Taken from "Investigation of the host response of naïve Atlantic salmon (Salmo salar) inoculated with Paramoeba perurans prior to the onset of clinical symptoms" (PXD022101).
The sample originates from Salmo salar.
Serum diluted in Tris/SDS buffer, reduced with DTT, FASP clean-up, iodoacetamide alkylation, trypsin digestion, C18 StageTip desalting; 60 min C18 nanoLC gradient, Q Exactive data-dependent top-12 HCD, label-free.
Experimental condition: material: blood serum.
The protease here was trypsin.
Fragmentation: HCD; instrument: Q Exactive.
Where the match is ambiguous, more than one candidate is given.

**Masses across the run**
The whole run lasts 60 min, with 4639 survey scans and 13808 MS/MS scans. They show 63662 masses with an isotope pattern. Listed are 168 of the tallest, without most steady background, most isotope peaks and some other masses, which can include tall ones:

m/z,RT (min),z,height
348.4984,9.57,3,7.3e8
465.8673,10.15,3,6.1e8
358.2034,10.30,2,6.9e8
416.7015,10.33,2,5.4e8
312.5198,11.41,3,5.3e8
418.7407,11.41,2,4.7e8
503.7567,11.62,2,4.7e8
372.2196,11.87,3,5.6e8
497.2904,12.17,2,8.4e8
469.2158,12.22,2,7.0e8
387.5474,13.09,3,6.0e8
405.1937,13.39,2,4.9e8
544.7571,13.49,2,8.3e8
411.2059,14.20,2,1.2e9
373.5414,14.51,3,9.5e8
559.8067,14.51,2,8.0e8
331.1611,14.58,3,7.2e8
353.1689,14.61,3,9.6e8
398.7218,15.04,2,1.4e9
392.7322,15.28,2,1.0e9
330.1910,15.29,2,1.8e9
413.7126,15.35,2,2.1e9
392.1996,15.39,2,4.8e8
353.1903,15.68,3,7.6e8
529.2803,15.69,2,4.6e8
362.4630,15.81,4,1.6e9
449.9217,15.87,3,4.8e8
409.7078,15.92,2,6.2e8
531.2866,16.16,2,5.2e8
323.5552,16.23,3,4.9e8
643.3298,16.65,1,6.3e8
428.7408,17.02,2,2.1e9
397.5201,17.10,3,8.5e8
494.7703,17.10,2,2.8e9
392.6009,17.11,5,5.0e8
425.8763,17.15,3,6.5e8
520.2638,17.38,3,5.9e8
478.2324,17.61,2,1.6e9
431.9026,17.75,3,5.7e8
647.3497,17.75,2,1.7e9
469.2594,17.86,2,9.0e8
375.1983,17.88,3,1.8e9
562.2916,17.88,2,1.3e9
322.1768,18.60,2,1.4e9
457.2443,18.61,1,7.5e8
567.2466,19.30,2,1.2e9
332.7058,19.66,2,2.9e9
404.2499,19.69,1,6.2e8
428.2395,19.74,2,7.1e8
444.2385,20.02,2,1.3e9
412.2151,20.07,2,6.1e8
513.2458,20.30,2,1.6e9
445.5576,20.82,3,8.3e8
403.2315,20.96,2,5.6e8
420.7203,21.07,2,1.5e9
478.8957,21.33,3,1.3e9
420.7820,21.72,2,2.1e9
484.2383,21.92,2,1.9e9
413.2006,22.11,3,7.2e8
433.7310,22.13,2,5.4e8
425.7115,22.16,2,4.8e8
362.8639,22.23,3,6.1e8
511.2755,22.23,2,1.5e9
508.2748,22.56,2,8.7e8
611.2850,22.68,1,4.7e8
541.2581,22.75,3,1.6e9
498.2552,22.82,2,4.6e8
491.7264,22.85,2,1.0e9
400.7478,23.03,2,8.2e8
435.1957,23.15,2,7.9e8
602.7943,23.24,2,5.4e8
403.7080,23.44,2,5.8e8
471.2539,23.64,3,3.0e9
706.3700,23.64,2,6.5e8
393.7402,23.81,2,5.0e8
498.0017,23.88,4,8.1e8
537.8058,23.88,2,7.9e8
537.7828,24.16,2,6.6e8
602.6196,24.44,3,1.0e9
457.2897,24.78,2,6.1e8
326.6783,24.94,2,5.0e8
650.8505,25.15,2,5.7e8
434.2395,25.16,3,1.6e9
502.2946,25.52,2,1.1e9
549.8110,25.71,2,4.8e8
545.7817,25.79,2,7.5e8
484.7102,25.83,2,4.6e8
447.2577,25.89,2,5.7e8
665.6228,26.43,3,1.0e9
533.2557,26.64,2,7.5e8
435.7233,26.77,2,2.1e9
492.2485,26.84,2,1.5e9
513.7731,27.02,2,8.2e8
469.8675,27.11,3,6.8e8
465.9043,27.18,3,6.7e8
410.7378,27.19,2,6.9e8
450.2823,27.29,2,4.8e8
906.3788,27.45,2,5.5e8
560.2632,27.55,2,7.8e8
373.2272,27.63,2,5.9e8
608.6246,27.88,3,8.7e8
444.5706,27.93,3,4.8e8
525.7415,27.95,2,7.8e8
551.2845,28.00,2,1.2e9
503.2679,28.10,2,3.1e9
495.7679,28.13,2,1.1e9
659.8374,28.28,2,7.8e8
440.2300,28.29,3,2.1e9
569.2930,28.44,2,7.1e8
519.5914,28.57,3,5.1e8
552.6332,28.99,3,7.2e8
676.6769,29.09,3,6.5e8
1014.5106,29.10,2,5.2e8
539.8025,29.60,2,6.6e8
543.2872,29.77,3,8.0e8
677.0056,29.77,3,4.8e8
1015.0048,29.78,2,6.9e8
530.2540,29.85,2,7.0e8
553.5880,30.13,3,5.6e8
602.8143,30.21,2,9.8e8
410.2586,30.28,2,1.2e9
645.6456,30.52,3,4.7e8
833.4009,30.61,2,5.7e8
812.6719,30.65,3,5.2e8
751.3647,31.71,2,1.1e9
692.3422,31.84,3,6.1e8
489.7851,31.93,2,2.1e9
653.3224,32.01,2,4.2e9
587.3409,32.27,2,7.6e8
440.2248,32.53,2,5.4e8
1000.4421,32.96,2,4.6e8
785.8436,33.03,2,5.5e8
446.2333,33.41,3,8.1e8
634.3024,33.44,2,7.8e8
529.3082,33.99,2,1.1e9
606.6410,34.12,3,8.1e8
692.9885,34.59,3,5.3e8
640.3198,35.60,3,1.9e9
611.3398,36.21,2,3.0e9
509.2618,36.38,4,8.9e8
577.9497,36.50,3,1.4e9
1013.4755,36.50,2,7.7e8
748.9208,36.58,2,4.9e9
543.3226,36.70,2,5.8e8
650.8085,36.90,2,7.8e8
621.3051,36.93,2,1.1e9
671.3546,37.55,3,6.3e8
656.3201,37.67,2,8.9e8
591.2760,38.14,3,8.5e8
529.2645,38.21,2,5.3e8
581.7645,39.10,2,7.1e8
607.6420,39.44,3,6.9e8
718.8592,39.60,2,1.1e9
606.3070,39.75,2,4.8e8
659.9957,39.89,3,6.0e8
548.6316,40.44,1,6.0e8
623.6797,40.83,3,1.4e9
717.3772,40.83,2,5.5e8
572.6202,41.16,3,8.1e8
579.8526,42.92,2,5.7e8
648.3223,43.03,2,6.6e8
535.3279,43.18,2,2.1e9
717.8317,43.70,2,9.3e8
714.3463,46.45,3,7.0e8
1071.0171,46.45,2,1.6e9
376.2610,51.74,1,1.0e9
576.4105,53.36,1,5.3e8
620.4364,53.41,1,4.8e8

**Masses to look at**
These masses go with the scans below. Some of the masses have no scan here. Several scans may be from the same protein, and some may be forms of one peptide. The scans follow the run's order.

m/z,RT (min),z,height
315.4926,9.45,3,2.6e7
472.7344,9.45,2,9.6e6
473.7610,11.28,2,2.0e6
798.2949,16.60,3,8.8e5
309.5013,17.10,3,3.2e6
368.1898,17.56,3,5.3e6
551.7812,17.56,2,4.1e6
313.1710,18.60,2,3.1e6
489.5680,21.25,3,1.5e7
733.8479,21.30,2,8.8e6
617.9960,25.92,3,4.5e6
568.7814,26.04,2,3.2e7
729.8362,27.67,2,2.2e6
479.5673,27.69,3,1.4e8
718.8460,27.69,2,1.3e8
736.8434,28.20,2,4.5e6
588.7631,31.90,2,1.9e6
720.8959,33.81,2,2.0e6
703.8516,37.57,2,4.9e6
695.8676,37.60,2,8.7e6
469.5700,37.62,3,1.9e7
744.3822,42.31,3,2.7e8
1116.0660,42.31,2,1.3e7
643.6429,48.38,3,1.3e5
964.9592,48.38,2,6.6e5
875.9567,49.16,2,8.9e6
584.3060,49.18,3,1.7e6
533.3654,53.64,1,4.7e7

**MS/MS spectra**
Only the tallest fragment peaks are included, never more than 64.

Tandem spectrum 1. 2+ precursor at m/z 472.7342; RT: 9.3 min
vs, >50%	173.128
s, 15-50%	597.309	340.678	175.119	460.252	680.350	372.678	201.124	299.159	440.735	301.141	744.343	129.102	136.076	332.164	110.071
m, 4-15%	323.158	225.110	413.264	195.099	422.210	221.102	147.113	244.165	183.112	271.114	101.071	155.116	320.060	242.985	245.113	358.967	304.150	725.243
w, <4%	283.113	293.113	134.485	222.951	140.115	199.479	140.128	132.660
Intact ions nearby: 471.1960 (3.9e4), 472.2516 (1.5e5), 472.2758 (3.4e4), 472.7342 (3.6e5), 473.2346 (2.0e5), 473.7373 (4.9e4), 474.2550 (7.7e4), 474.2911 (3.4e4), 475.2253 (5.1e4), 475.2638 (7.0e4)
Assigned peaks:
ion	m/z
y1+ +R	175.119
y4+ +GLD	460.252
y5+ +H	597.309
y5++	299.159
y6+ +M[Oxidation]	744.343
y6++	372.678
y7++ +V	422.210
b2+ +TV	201.124
y6-CH4SO+	680.350
y6-CH4SO++	340.678
b2-H2O+	183.112
a2+	173.128
p-CH4SO++	440.735
immonium H	110.071
Peptide candidates:
#1 TVM[Oxidation]HGLDR (secure, 98%)

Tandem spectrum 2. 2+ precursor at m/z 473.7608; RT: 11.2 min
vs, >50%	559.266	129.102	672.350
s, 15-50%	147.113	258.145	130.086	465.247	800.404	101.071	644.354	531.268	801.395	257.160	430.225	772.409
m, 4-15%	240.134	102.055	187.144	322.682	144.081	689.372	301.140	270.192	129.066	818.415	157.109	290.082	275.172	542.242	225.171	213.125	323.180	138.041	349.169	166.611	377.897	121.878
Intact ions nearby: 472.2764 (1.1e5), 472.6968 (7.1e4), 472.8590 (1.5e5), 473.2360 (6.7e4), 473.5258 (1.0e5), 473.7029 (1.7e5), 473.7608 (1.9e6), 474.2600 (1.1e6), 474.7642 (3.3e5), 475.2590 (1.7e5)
Assigned peaks:
ion	m/z
y1+ +K	147.113
y2+ +Q	275.172
b2+ +RI	270.192
b3+ +C[Carbamidomethyl]	430.225
b4+ +E	559.266
b5+ +I	672.350
b6+ +Q	800.404
y1-H2O+	129.102
y1-NH3+	130.086
y2-H2O+	257.160
y2-NH3+	258.145
y6-H2O+	772.409
b4-NH3+	542.242
a4+	531.268
a5+	644.354
p-NH3++	465.247
internal C[Carbamidomethyl]E	290.082
immonium Q	101.071
immonium E	102.055
Peptide candidates:
#1 RIC[Carbamidomethyl]EIQK (secure, 99%)

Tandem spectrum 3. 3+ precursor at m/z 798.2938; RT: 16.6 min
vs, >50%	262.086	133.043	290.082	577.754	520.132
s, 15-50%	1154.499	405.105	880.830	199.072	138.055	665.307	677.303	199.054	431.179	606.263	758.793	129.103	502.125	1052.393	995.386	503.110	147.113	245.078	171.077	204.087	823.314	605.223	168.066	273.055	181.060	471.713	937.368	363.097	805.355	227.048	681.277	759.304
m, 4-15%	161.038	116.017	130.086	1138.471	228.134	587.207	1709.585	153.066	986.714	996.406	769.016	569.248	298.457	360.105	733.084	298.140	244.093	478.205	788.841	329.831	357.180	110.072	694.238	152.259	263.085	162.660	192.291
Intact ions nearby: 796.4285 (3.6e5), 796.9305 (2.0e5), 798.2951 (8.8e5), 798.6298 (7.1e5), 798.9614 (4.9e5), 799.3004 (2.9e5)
Assigned peaks:
ion	m/z
y1+ +K	147.113
y5+	606.263
y6+ +A	677.303
y7+ +Q	805.355
y8++ +H	471.713
y10+ +PD	1154.499
y10++	577.754
y13++ +C[Carbamidomethyl]SD	758.793
y14++ +E	823.314
y15++ +D	880.830
y16++ +I	937.368
y18++ +DD	1052.393
b2+ +C[Carbamidomethyl]E	290.082
b3+ +D	405.105
b4+ +D	520.132
y1-H2O+	129.103
y1-NH3+	130.086
y10-NH3++	569.248
b4-H2O+	502.125
a1+	133.043
a2+	262.086
internal ED	245.078
internal C[Carbamidomethyl]SD	363.097
internal PDHQ	478.205
immonium H	110.072
Peptide candidates:
#1 C[Carbamidomethyl]EDDIDEC[Carbamidomethyl]SDPDHQAGC[Carbamidomethyl]NQK (secure, 99%)

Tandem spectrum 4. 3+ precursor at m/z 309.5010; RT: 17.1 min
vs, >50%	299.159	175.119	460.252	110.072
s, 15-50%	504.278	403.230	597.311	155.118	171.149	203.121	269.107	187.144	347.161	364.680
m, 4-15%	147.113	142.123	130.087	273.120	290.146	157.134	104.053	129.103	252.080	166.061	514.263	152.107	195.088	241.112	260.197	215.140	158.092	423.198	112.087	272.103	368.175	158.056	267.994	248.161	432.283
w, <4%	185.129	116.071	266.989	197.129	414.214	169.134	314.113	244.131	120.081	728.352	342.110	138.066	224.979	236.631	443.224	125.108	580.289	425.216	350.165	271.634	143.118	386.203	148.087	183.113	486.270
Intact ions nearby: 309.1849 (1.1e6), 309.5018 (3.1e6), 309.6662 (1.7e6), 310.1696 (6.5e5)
Assigned peaks:
ion	m/z
y1+ +R	175.119
y2+ +D	290.146
y3+ +L	403.230
y4+ +G	460.252
y5+ +H	597.311
y5++	299.159
y6+ +M	728.352
y6++	364.680
y7++ +V	414.214
y1-NH3+	158.092
y2-NH3+	273.120
y3-NH3+	386.203
y4-NH3+	443.224
y5-NH3+	580.289
a2+	171.149
internal HG	195.088
internal MH-CO	241.112
internal MH	269.107
internal VMH	368.175
internal HGLD	423.198
immonium M	104.053
immonium H	110.072
immonium R-NH3	112.087
Peptide candidates:
#1 VVMHGLDR (secure, 99%)

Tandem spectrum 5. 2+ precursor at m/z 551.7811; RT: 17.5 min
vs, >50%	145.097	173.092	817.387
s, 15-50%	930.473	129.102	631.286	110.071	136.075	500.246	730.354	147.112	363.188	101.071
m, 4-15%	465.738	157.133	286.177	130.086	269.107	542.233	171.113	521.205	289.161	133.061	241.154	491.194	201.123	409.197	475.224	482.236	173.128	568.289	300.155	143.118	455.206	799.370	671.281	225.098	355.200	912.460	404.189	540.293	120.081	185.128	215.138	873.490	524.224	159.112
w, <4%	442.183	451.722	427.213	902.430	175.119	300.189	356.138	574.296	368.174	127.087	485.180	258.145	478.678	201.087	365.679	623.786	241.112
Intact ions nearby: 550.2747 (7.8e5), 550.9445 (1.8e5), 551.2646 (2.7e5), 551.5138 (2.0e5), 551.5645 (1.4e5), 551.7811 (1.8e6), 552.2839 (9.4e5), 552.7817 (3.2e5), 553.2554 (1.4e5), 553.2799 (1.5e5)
Assigned peaks:
ion	m/z
y1+ +K	147.112
y3+ +SE	363.188
y4+ +H	500.246
y5+ +M	631.286
y6+ +V	730.354
y6++	365.679
y7+ +S	817.387
y7++	409.197
y8+ +L	930.473
y8++	465.738
b2+ +TA	173.092
b3+ +L	286.177
y1-H2O+	129.102
y1-NH3+	130.086
y2-H2O+	258.145
y4-H2O+	482.236
y7-H2O+	799.370
y8-H2O+	912.460
b4-H2O+	355.200
a2+	145.097
internal AL-CO	157.133
internal LS-CO	173.128
internal AL	185.128
internal LS	201.123
internal HS	225.098
internal MH-CO	241.112
internal MH	269.107
internal MHS	356.138
internal VMH	368.174
internal SVMH	455.206
internal MHSE	485.180
immonium H	110.071
Peptide candidates:
#1 TALSVMHSEK (secure, 99%)

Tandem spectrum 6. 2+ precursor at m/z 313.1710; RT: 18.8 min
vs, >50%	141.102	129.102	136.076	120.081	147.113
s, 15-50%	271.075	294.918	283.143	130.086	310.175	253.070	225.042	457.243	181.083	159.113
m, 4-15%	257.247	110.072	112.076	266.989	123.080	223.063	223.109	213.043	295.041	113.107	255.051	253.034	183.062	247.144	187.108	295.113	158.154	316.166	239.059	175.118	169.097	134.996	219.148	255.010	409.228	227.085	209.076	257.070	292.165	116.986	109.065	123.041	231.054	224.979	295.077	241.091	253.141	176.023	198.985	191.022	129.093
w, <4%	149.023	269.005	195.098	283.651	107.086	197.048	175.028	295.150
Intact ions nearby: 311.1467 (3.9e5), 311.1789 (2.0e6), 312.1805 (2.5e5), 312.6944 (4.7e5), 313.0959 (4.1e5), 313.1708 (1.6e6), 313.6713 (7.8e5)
Assigned peaks: none
Peptide candidates: none found

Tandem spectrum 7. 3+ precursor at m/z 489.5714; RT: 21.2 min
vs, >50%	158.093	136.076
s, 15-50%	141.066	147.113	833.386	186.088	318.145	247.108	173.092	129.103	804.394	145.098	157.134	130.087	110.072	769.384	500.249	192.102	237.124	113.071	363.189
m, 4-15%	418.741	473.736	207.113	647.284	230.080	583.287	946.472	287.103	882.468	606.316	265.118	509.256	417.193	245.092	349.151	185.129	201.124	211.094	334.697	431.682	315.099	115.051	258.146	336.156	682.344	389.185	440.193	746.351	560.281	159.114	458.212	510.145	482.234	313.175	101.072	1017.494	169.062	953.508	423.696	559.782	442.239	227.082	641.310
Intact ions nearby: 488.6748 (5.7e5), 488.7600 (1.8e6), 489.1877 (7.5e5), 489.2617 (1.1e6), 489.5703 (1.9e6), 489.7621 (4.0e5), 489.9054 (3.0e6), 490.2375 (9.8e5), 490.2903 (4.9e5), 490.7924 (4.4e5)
Relative to scan 5, this peptide measures about 364.14 Da heavier. The peaks in common include that scan's y1+, y3+ and y4+.
Assigned peaks:
ion	m/z
y1+ +K	147.113
y3+ +SE	363.189
y4+ +H	500.249
y5+ +M[Oxidation]	647.284
y6+ +V	746.351
y7+ +S	833.386
y7++	417.193
y8+ +L	946.472
y8++	473.736
y9+ +A	1017.494
y9++	509.256
y10++ +T	559.782
y11++ +Y	641.310
b2+ +NA	186.088
b3+ +Y	349.151
y1-H2O+	129.103
y1-NH3+	130.087
y2-H2O+	258.146
y3-H2O++	173.092
y4-H2O+	482.234
y5-CH4SO+	583.287
y7-CH4SO+	769.384
y8-CH4SO+	882.468
y9-CH4SO+	953.508
b2-NH3+	169.062
a2+	158.093
internal AL-CO	157.134
internal AL	185.129
internal LS	201.124
internal YT-CO	237.124
internal YT-H2O	247.108
internal YT	265.118
internal AYT-H2O	318.145
internal AYT	336.156
immonium H	110.072
immonium Y	136.076
y10++ iso1	560.281
Peptide candidates:
#1 NAYTALSVM[Oxidation]HSEK (secure, 99%)

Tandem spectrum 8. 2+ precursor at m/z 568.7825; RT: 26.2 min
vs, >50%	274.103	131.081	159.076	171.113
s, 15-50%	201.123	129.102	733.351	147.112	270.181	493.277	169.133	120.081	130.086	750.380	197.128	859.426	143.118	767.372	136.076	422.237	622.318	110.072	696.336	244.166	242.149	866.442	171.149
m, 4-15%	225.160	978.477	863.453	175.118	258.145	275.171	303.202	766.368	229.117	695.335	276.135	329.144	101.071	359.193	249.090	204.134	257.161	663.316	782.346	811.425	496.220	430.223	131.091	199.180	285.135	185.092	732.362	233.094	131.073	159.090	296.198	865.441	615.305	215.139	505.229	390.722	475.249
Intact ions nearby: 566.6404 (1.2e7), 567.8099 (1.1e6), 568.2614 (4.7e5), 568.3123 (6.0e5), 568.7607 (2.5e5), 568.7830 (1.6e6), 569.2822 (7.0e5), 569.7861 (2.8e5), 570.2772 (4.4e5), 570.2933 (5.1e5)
Assigned peaks:
ion	m/z
y1+ +K	147.112
y2+ +Q	275.171
y3+ +F	422.237
y4+ +A	493.277
y5+ +E	622.318
y6+ +Q	750.380
y7+ +I	863.453
y8+ +D	978.477
b2+ +SA	159.076
b3+ +D	274.103
y1-H2O+	129.102
y1-NH3+	130.086
y2-H2O+	257.161
y2-NH3+	258.145
y6-H2O+	732.362
y6-NH3+	733.351
a2+	131.081
internal DI-CO	201.123
internal DI	229.117
internal IQ	242.149
internal FQ	276.135
internal QEA	329.144
immonium Q	101.071
immonium F	120.081
Peptide candidates:
#1 SADIQEAFQK (secure, 99%)

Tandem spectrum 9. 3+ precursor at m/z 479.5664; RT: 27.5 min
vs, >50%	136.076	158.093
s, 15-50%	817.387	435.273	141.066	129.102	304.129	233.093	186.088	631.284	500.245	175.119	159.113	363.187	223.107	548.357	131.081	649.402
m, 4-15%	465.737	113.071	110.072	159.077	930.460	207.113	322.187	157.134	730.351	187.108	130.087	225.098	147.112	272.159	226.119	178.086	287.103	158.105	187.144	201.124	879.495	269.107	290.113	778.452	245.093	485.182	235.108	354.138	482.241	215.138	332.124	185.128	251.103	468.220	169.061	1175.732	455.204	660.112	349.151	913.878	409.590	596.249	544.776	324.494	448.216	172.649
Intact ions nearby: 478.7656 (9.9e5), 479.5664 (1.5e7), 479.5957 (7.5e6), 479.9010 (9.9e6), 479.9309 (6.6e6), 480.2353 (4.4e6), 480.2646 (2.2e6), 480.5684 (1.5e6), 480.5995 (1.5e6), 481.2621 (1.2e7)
Assigned peaks:
ion	m/z
y1+ +K	147.112
y3+ +SE	363.187
y4+ +H	500.245
y5+ +M	631.284
y6+ +V	730.351
y7+ +S	817.387
y8+ +L	930.460
y8++	465.737
y10++ +SA	544.776
b2+ +NA	186.088
b3+ +Y	349.151
y1-H2O+	129.102
y1-NH3+	130.087
y4-H2O+	482.241
b2-NH3+	169.061
b3-NH3+	332.124
a2+	158.093
internal SA-CO	131.081
internal SA-H2O	141.066
internal AL-CO	157.134
internal SA	159.077
internal SV-CO	159.113
internal AL	185.128
internal SV	187.108
internal LS	201.124
internal AY-CO	207.113
internal YS-CO	223.107
internal HS	225.098
internal YS-H2O	233.093
internal AY	235.108
internal YS	251.103
internal MH	269.107
internal SAL	272.159
internal HSE	354.138
internal SVMH	455.204
internal MHSE	485.182
immonium H	110.072
immonium Y	136.076
Peptide candidates:
#1 NAYSALSVMHSEK (secure, 99%)

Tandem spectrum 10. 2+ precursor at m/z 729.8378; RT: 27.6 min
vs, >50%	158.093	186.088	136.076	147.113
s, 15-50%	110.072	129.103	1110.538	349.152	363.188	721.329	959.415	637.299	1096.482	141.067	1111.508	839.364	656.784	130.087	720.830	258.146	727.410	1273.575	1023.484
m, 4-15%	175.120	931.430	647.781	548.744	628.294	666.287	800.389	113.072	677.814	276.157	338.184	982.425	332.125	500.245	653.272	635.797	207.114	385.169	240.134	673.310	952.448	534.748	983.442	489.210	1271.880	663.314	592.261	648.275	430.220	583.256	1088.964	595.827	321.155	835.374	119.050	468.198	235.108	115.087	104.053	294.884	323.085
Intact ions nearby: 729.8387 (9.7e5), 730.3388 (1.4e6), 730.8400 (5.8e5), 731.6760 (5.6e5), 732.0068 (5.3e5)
Assigned peaks: none
Peptide candidates: unassigned

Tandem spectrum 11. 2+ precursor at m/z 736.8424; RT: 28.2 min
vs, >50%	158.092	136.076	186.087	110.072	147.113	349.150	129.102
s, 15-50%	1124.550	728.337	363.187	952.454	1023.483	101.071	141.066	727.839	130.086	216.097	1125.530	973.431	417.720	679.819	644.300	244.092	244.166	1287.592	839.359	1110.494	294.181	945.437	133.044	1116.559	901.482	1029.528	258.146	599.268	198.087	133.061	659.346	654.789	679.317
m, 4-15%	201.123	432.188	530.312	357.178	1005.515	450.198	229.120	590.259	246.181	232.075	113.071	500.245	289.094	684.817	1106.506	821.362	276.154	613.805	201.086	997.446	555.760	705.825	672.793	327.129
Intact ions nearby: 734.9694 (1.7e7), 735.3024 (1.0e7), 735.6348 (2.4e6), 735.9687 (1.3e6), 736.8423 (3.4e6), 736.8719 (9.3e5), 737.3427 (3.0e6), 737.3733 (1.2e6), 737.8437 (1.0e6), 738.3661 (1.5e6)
Assigned peaks: none
Peptide candidates: no reliable match

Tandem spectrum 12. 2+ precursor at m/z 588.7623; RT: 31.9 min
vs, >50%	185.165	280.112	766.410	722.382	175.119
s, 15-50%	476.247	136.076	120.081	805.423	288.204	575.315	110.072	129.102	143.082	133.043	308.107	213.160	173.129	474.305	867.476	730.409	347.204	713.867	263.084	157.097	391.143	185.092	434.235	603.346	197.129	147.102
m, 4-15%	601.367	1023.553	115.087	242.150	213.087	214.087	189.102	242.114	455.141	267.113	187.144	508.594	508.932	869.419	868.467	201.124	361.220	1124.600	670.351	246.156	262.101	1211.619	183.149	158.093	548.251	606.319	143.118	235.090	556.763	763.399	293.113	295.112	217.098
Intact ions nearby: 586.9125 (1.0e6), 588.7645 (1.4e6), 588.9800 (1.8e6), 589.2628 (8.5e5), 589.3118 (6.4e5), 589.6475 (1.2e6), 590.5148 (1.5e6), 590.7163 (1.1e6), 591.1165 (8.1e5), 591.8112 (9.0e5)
Assigned peaks:
ion	m/z
y1+ +R	175.119
y2+ +A	246.156
y3+ +T	347.204
y4+ +E	476.247
y5+ +V	575.315
y6+ +F	722.382
y7+ +M[Oxidation]	869.419
b2+ +C[Carbamidomethyl]F	308.107
b3+ +M[Oxidation]	455.141
y1-NH3+	158.093
y7-CH4SO+	805.423
b3-CH4SO+	391.143
a1+	133.043
a2+	280.112
p-CH4SO++	556.763
immonium F	120.081
Peptide candidates:
#1 C[Carbamidomethyl]FM[Oxidation]FVETAR (secure, 99%)
Probable co-eluting peptide: AAVPSGASTGVHEALELR, charge 3, m/z 588.98; its peaks: b2+ 143.082, b3+ 242.150, y2+ 288.204, y5+ 601.367, y6+ 730.409, y9+ 1023.553, y10+ 1124.600

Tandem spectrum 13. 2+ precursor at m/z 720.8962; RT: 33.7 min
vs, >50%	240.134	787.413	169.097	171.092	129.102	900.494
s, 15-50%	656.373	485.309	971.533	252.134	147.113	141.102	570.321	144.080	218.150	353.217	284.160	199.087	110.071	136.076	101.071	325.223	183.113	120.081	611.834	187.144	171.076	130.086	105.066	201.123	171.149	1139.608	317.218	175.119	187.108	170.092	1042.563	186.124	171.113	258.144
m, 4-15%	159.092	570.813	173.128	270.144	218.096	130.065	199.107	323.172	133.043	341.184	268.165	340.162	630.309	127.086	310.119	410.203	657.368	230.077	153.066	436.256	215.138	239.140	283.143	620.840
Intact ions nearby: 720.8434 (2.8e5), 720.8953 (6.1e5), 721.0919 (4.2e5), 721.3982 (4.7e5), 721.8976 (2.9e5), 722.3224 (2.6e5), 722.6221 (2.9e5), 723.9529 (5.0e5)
Assigned peaks:
ion	m/z
y1+ +K	147.113
y2+ +A	218.150
y3+ +V	317.218
y5+ +PA	485.309
y7+ +GN	656.373
y8+ +M	787.413
y9+ +I	900.494
y10+ +A	971.533
y11+ +A	1042.563
y12++ +P	570.321
y13++ +T	620.840
b2+ +LS	201.123
y1-H2O+	129.102
y1-NH3+	130.086
y13-H2O++	611.834
b2-H2O+	183.113
b3-H2O+	284.160
a2+	173.128
internal PAA	240.134
internal TPA-H2O	252.134
internal PAV	268.165
internal TPA	270.144
internal NPA	283.143
internal GNPA	340.162
internal TPAA	341.184
internal PAAI	353.217
Peptide candidates:
#1 LSTPAAIMGNPAVAK (secure, 99%)

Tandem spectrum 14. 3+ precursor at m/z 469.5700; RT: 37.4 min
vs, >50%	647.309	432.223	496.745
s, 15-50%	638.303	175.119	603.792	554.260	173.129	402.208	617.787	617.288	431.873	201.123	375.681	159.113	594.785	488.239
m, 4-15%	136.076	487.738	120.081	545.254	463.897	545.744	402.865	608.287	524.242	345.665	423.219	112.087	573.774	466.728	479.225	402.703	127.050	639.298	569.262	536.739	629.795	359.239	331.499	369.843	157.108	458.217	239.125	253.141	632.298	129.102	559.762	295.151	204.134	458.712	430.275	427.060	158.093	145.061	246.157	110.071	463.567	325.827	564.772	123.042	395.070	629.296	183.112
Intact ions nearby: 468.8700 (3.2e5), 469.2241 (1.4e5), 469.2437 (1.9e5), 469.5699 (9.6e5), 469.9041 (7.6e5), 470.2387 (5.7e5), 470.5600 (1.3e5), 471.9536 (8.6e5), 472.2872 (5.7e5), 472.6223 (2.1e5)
Assigned peaks: none
Peptide candidates: no confident match

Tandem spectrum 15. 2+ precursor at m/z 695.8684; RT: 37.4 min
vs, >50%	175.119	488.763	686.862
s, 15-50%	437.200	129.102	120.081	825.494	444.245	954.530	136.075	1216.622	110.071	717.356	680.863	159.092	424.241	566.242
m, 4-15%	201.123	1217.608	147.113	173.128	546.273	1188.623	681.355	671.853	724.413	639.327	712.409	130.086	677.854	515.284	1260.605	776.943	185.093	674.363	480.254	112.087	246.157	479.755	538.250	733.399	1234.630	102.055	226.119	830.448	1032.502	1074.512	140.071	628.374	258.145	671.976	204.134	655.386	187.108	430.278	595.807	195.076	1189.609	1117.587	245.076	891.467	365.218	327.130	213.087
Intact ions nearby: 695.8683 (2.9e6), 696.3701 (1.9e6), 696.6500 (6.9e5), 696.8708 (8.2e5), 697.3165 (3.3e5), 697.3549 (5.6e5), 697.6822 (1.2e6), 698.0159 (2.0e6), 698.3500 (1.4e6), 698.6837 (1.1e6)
Assigned peaks:
ion	m/z
y1+ +R	175.119
y2+ +A	246.157
y4+ +AL	430.278
y6+ +PQ	655.386
y7+ +G	712.409
y8+ +I	825.494
y9+ +E	954.530
y10++ +D[Cation:Na]	546.273
y11++ +V	595.807
y12++ +S	639.327
b2+ +IS	201.123
b4+ +VD[Cation:Na]	437.200
b5+ +E	566.242
b10+	1032.502
b12+ +LA	1216.622
y10-NH3+	1074.512
y12-NH3+	1260.605
a2+	173.128
a5+	538.250
a12+	1188.623
p-H2O++	686.862
internal SV	187.108
internal PQ	226.119
immonium E	102.055
immonium R-NH3	112.087
Peptide candidates:
#1 ISVDEIGPQALAR + a sodium ion in place of a proton (+21.982 Da) (site open) (probable, 90%)

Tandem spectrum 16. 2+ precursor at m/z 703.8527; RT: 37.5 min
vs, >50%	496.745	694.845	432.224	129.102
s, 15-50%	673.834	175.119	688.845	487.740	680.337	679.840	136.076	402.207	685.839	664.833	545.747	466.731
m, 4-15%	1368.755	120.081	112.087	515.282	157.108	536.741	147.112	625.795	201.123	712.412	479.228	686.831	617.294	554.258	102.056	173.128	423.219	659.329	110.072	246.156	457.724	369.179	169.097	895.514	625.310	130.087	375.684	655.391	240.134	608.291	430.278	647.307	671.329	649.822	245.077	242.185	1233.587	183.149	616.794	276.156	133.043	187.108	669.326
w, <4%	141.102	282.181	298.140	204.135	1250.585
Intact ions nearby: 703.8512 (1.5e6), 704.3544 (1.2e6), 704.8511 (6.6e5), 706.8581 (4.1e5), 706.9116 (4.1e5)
Assigned peaks: none
Peptide candidates: no peptide assigned

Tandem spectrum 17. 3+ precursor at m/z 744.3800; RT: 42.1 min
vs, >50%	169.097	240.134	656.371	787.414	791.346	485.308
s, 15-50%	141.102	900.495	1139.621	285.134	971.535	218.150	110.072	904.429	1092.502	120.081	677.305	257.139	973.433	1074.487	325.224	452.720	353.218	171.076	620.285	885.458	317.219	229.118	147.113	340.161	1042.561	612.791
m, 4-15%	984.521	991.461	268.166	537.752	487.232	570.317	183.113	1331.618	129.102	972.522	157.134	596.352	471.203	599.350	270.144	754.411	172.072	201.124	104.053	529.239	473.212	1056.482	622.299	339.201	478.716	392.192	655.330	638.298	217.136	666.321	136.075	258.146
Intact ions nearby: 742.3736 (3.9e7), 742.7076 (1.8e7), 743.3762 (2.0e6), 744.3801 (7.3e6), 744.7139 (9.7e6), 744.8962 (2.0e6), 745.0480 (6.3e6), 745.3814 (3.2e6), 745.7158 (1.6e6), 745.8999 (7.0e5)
Against scan 13, the neutral mass is about 790.34 Da heavier. Shared peaks include scan 13's y3+, y5+, y7+, y8+, y9+, y10+, y11+ and y12++. Moved by the same mass: scan 13's b2+ to 991.461 (b9+ here).
Assigned peaks:
ion	m/z
y1+ +K	147.113
y2+ +A	218.150
y3+ +V	317.219
y5+ +PA	485.308
y6+ +N	599.350
y7+ +G	656.371
y8+ +M	787.414
y9+ +I	900.495
y10+ +A	971.535
y11+ +A	1042.561
y12+ +P	1139.621
y12++	570.317
b2+ +HF	285.134
b4+ +ST	473.212
b5+ +F	620.285
b6+ +G	677.305
b7+ +N	791.346
b8+ +L	904.429
b8++	452.720
b9+ +S	991.461
b10+ +T	1092.502
b13+ +PAA	1331.618
b13++	666.321
y1-H2O+	129.102
y2-NH3+	201.124
b9-H2O++	487.232
b10-H2O+	1074.487
b10-H2O++	537.752
b12-NH3++	622.299
a2+	257.139
internal PA-CO	141.102
internal PA	169.097
internal GN	172.072
internal PAA	240.134
internal PAV	268.166
internal TPA	270.144
internal PAVA	339.201
internal GNPA	340.161
internal PAAI	353.218
immonium M	104.053
immonium H	110.072
immonium F	120.081
Peptide candidates:
#1 HFSTFGNLSTPAAIMGNPAVAK (secure, 99%)

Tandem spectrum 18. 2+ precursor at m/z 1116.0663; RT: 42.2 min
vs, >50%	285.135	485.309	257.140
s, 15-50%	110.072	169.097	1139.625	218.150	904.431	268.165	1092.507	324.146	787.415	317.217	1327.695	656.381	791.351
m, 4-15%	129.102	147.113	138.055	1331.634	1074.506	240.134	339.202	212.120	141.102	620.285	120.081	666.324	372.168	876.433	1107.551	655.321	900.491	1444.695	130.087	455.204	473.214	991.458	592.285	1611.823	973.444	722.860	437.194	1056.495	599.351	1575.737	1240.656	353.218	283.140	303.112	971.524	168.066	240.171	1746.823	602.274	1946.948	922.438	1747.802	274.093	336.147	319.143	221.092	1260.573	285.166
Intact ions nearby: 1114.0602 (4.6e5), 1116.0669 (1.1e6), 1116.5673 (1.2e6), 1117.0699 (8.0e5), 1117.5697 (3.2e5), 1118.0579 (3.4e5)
The same neutral mass as scan 17, in a different charge state and at about the same time. The peaks in common include scan 17's y3+, y5+, y6+, y7+, y8+, y9+, y10+ and y12+.
Assigned peaks:
ion	m/z
y1+ +K	147.113
y2+ +A	218.150
y3+ +V	317.217
y5+ +PA	485.309
y6+ +N	599.351
y7+ +G	656.381
y8+ +M	787.415
y9+ +I	900.491
y10+ +A	971.524
y12+ +PA	1139.625
y13+ +T	1240.656
y14+ +S	1327.695
y17+ +GNL	1611.823
b2+ +HF	285.135
b3+ +S	372.168
b4+ +T	473.214
b5+ +F	620.285
b7+ +GN	791.351
b8+ +L	904.431
b9+ +S	991.458
b10+ +T	1092.507
b13+ +PAA	1331.634
b13++	666.324
b14+ +I	1444.695
b14++	722.860
b15+ +M	1575.737
b17+ +GN	1746.823
b18++ +P	922.438
y1-H2O+	129.102
y1-NH3+	130.087
b4-H2O+	455.204
b5-H2O+	602.274
b9-H2O+	973.444
b10-H2O+	1074.506
a2+	257.140
a5+	592.285
a8+	876.433
p-NH3++	1107.551
internal PA-CO	141.102
internal PA	169.097
internal PAA	240.134
internal PAV	268.165
internal NPA	283.140
internal MGN	303.112
internal PAVA	339.202
internal PAAI	353.218
immonium H	110.072
immonium F	120.081
Peptide candidates:
#1 HFSTFGNLSTPAAIMGNPAVAK (secure, 99%)

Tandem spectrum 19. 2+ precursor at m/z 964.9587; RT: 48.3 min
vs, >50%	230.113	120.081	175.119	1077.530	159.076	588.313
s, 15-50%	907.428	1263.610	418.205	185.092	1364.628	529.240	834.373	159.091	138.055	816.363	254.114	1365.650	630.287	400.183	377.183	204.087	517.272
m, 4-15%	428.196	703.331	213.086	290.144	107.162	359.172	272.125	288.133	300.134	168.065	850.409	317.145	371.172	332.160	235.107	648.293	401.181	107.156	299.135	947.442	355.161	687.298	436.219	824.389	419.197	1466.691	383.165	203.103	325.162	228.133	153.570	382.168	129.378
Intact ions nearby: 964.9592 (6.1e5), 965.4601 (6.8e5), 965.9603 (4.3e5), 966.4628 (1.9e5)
Assigned peaks:
ion	m/z
y1+ +R	175.119
y2+ +D	290.144
y3+ +Q	418.205
y4+ +V	517.272
y5+ +A	588.313
y6+ +D	703.331
y7+ +F	850.409
y8+ +G	907.428
y10+ +IG	1077.530
y11+ +W	1263.610
b2+ +TG	159.076
b3+ +A	230.113
b4+ +F	377.183
y3-NH3+	401.181
b4-H2O+	359.172
b7-H2O+	648.293
b8-H2O+	834.373
internal TT-H2O	185.092
internal TT	203.103
internal VQ	228.133
internal FS	235.107
internal TW	288.133
immonium F	120.081
immonium W	159.091
Peptide candidates:
#1 TGAFSTTWIGGFDAVQDR (secure, 99%)

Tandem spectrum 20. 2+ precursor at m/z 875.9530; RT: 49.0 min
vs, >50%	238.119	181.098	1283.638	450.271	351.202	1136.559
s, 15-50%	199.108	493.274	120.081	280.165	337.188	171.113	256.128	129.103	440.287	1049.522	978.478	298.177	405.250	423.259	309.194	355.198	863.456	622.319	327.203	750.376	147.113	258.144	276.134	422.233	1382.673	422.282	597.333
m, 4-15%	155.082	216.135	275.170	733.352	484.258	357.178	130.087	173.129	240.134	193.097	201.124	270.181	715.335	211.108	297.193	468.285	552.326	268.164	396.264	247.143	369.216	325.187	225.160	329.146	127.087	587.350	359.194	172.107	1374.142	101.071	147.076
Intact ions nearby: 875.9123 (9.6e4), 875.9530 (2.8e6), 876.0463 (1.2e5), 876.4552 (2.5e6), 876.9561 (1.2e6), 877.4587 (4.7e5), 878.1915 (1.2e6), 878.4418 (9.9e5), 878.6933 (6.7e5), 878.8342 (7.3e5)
Against scan 8, this peptide measures about 614.34 Da heavier. Shared peaks include that scan's y1+, y2+, y3+, y4+, y5+, y6+, y7+ and y8+.
Assigned peaks:
ion	m/z
y1+ +K	147.113
y2+ +Q	275.170
y3+ +F	422.233
y4+ +A	493.274
y5+ +E	622.319
y6+ +Q	750.376
y7+ +I	863.456
y8+ +D	978.478
y9+ +A	1049.522
y10+ +S	1136.559
y11+ +F	1283.638
y12+ +V	1382.673
b2+ +LG	171.113
b3+ +P	268.164
b4+ +T	369.216
b5+ +V	468.285
y1-H2O+	129.103
y1-NH3+	130.087
y2-NH3+	258.144
y6-NH3+	733.352
b4-H2O+	351.202
b5-H2O+	450.271
b6-H2O+	597.333
a5+	440.287
internal GP-CO	127.087
internal GP	155.082
internal TV-CO	173.129
internal PT-H2O	181.098
internal PT	199.108
internal TV	201.124
internal GPT-H2O	238.119
internal VF	247.143
internal GPT	256.128
internal FQ	276.134
internal PTV-H2O	280.165
internal PTV	298.177
internal QEA	329.146
internal GPTV	355.198
internal DIQ	357.178
immonium Q	101.071
immonium F	120.081
Peptide candidates:
#1 LGPTVFSADIQEAFQK (secure, 99%)

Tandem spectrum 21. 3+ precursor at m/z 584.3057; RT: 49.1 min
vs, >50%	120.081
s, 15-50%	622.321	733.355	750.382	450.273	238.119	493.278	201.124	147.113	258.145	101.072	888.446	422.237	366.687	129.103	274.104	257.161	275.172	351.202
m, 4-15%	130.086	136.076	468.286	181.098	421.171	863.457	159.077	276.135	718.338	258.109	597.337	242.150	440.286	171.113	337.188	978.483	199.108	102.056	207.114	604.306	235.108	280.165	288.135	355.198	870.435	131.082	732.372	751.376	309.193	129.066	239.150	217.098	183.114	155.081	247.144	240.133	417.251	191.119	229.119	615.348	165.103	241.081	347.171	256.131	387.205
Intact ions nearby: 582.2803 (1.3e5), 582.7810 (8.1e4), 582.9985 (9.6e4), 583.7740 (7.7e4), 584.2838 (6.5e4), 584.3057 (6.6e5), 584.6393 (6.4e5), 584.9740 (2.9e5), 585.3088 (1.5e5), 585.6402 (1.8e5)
The same neutral mass as scan 20, in a different charge state and at about the same time. Shared peaks include that scan's y1+, y2+, y3+, y4+, y5+, y6+, y7+ and y8+.
Assigned peaks:
ion	m/z
y1+ +K	147.113
y2+ +Q	275.172
y3+ +F	422.237
y4+ +A	493.278
y4++	247.144
y5+ +E	622.321
y6+ +Q	750.382
y7+ +I	863.457
y8+ +D	978.483
b2+ +LG	171.113
b5+ +PTV	468.286
b6+ +F	615.348
b9+ +SAD	888.446
y1-H2O+	129.103
y1-NH3+	130.086
y2-H2O+	257.161
y2-NH3+	258.145
y5-H2O+	604.306
y6-H2O+	732.372
y6-NH3+	733.355
y6-H2O++	366.687
b4-H2O+	351.202
b5-H2O+	450.273
b6-H2O+	597.337
b9-H2O+	870.435
a5+	440.286
internal SA-CO	131.082
internal GP	155.081
internal SA	159.077
internal PT-H2O	181.098
internal TV-H2O	183.114
internal PT	199.108
internal TV	201.124
internal FS-CO	207.114
internal FS-H2O	217.098
internal DI	229.119
internal FS	235.108
internal GPT-H2O	238.119
internal IQ	242.150
internal GPT	256.131
internal QE	258.109
internal SAD	274.104
internal FQ	276.135
internal AFQ	347.171
internal GPTV	355.198
internal FSAD	421.171
immonium Q	101.072
immonium E	102.056
immonium F	120.081
Peptide candidates:
#1 LGPTVFSADIQEAFQK (secure, 99%)

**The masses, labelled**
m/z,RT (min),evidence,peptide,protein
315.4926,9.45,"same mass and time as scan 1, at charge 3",TVM[Oxidation]HGLDR,hbb (or a close relative)
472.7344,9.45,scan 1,TVM[Oxidation]HGLDR,hbb (or a close relative)
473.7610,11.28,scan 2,RIC[Carbamidomethyl]EIQK,AJL2
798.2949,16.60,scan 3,C[Carbamidomethyl]EDDIDEC[Carbamidomethyl]SDPDHQAGC[Carbamidomethyl]NQK,pros1
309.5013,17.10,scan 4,VVMHGLDR,a variant or close relative of hbb
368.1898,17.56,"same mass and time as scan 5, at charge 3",TALSVMHSEK,hbb (or a close relative)
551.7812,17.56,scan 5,TALSVMHSEK,hbb (or a close relative)
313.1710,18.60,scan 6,unassigned,-
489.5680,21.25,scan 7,NAYTALSVM[Oxidation]HSEK,hbb (or a close relative)
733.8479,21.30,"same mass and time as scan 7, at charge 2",NAYTALSVM[Oxidation]HSEK,hbb (or a close relative)
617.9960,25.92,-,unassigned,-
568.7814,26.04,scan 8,SADIQEAFQK,hbb (or a close relative)
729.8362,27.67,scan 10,unassigned,-
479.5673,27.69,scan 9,NAYSALSVMHSEK,a variant or close relative of hbb
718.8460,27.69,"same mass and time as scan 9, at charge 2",NAYSALSVMHSEK,a variant or close relative of hbb
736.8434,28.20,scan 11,unassigned,-
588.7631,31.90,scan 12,C[Carbamidomethyl]FM[Oxidation]FVETAR,AJL2
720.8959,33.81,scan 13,LSTPAAIMGNPAVAK,hbb (or a close relative)
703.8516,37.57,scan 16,unassigned,-
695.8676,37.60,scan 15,ISVDEIGPQALAR + a sodium ion in place of a proton (+21.982 Da) (site open),hbb (or a close relative)
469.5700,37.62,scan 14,unassigned,-
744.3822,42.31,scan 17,HFSTFGNLSTPAAIMGNPAVAK,hbb (or a close relative)
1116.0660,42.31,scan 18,HFSTFGNLSTPAAIMGNPAVAK,hbb (or a close relative)
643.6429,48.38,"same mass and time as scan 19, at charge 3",TGAFSTTWIGGFDAVQDR,AJL2
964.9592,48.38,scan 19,TGAFSTTWIGGFDAVQDR,AJL2
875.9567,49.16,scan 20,LGPTVFSADIQEAFQK,hbb (or a close relative)
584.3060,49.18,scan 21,LGPTVFSADIQEAFQK,hbb (or a close relative)
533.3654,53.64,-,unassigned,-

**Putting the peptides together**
- Scans 1, 4, 5, 7, 8, 9, 13, 15, 17, 18, 20 and 21: 10 peptides of Hemoglobin subunit beta (hbb, Q91473) or of its close relatives.
- Scans 2, 12 and 19: 3 peptides of Lactose-binding lectin l-2 (AJL2, Q800Z5). These scans cover residues 49-57, 93-110 and 166-172 of its 173 residues.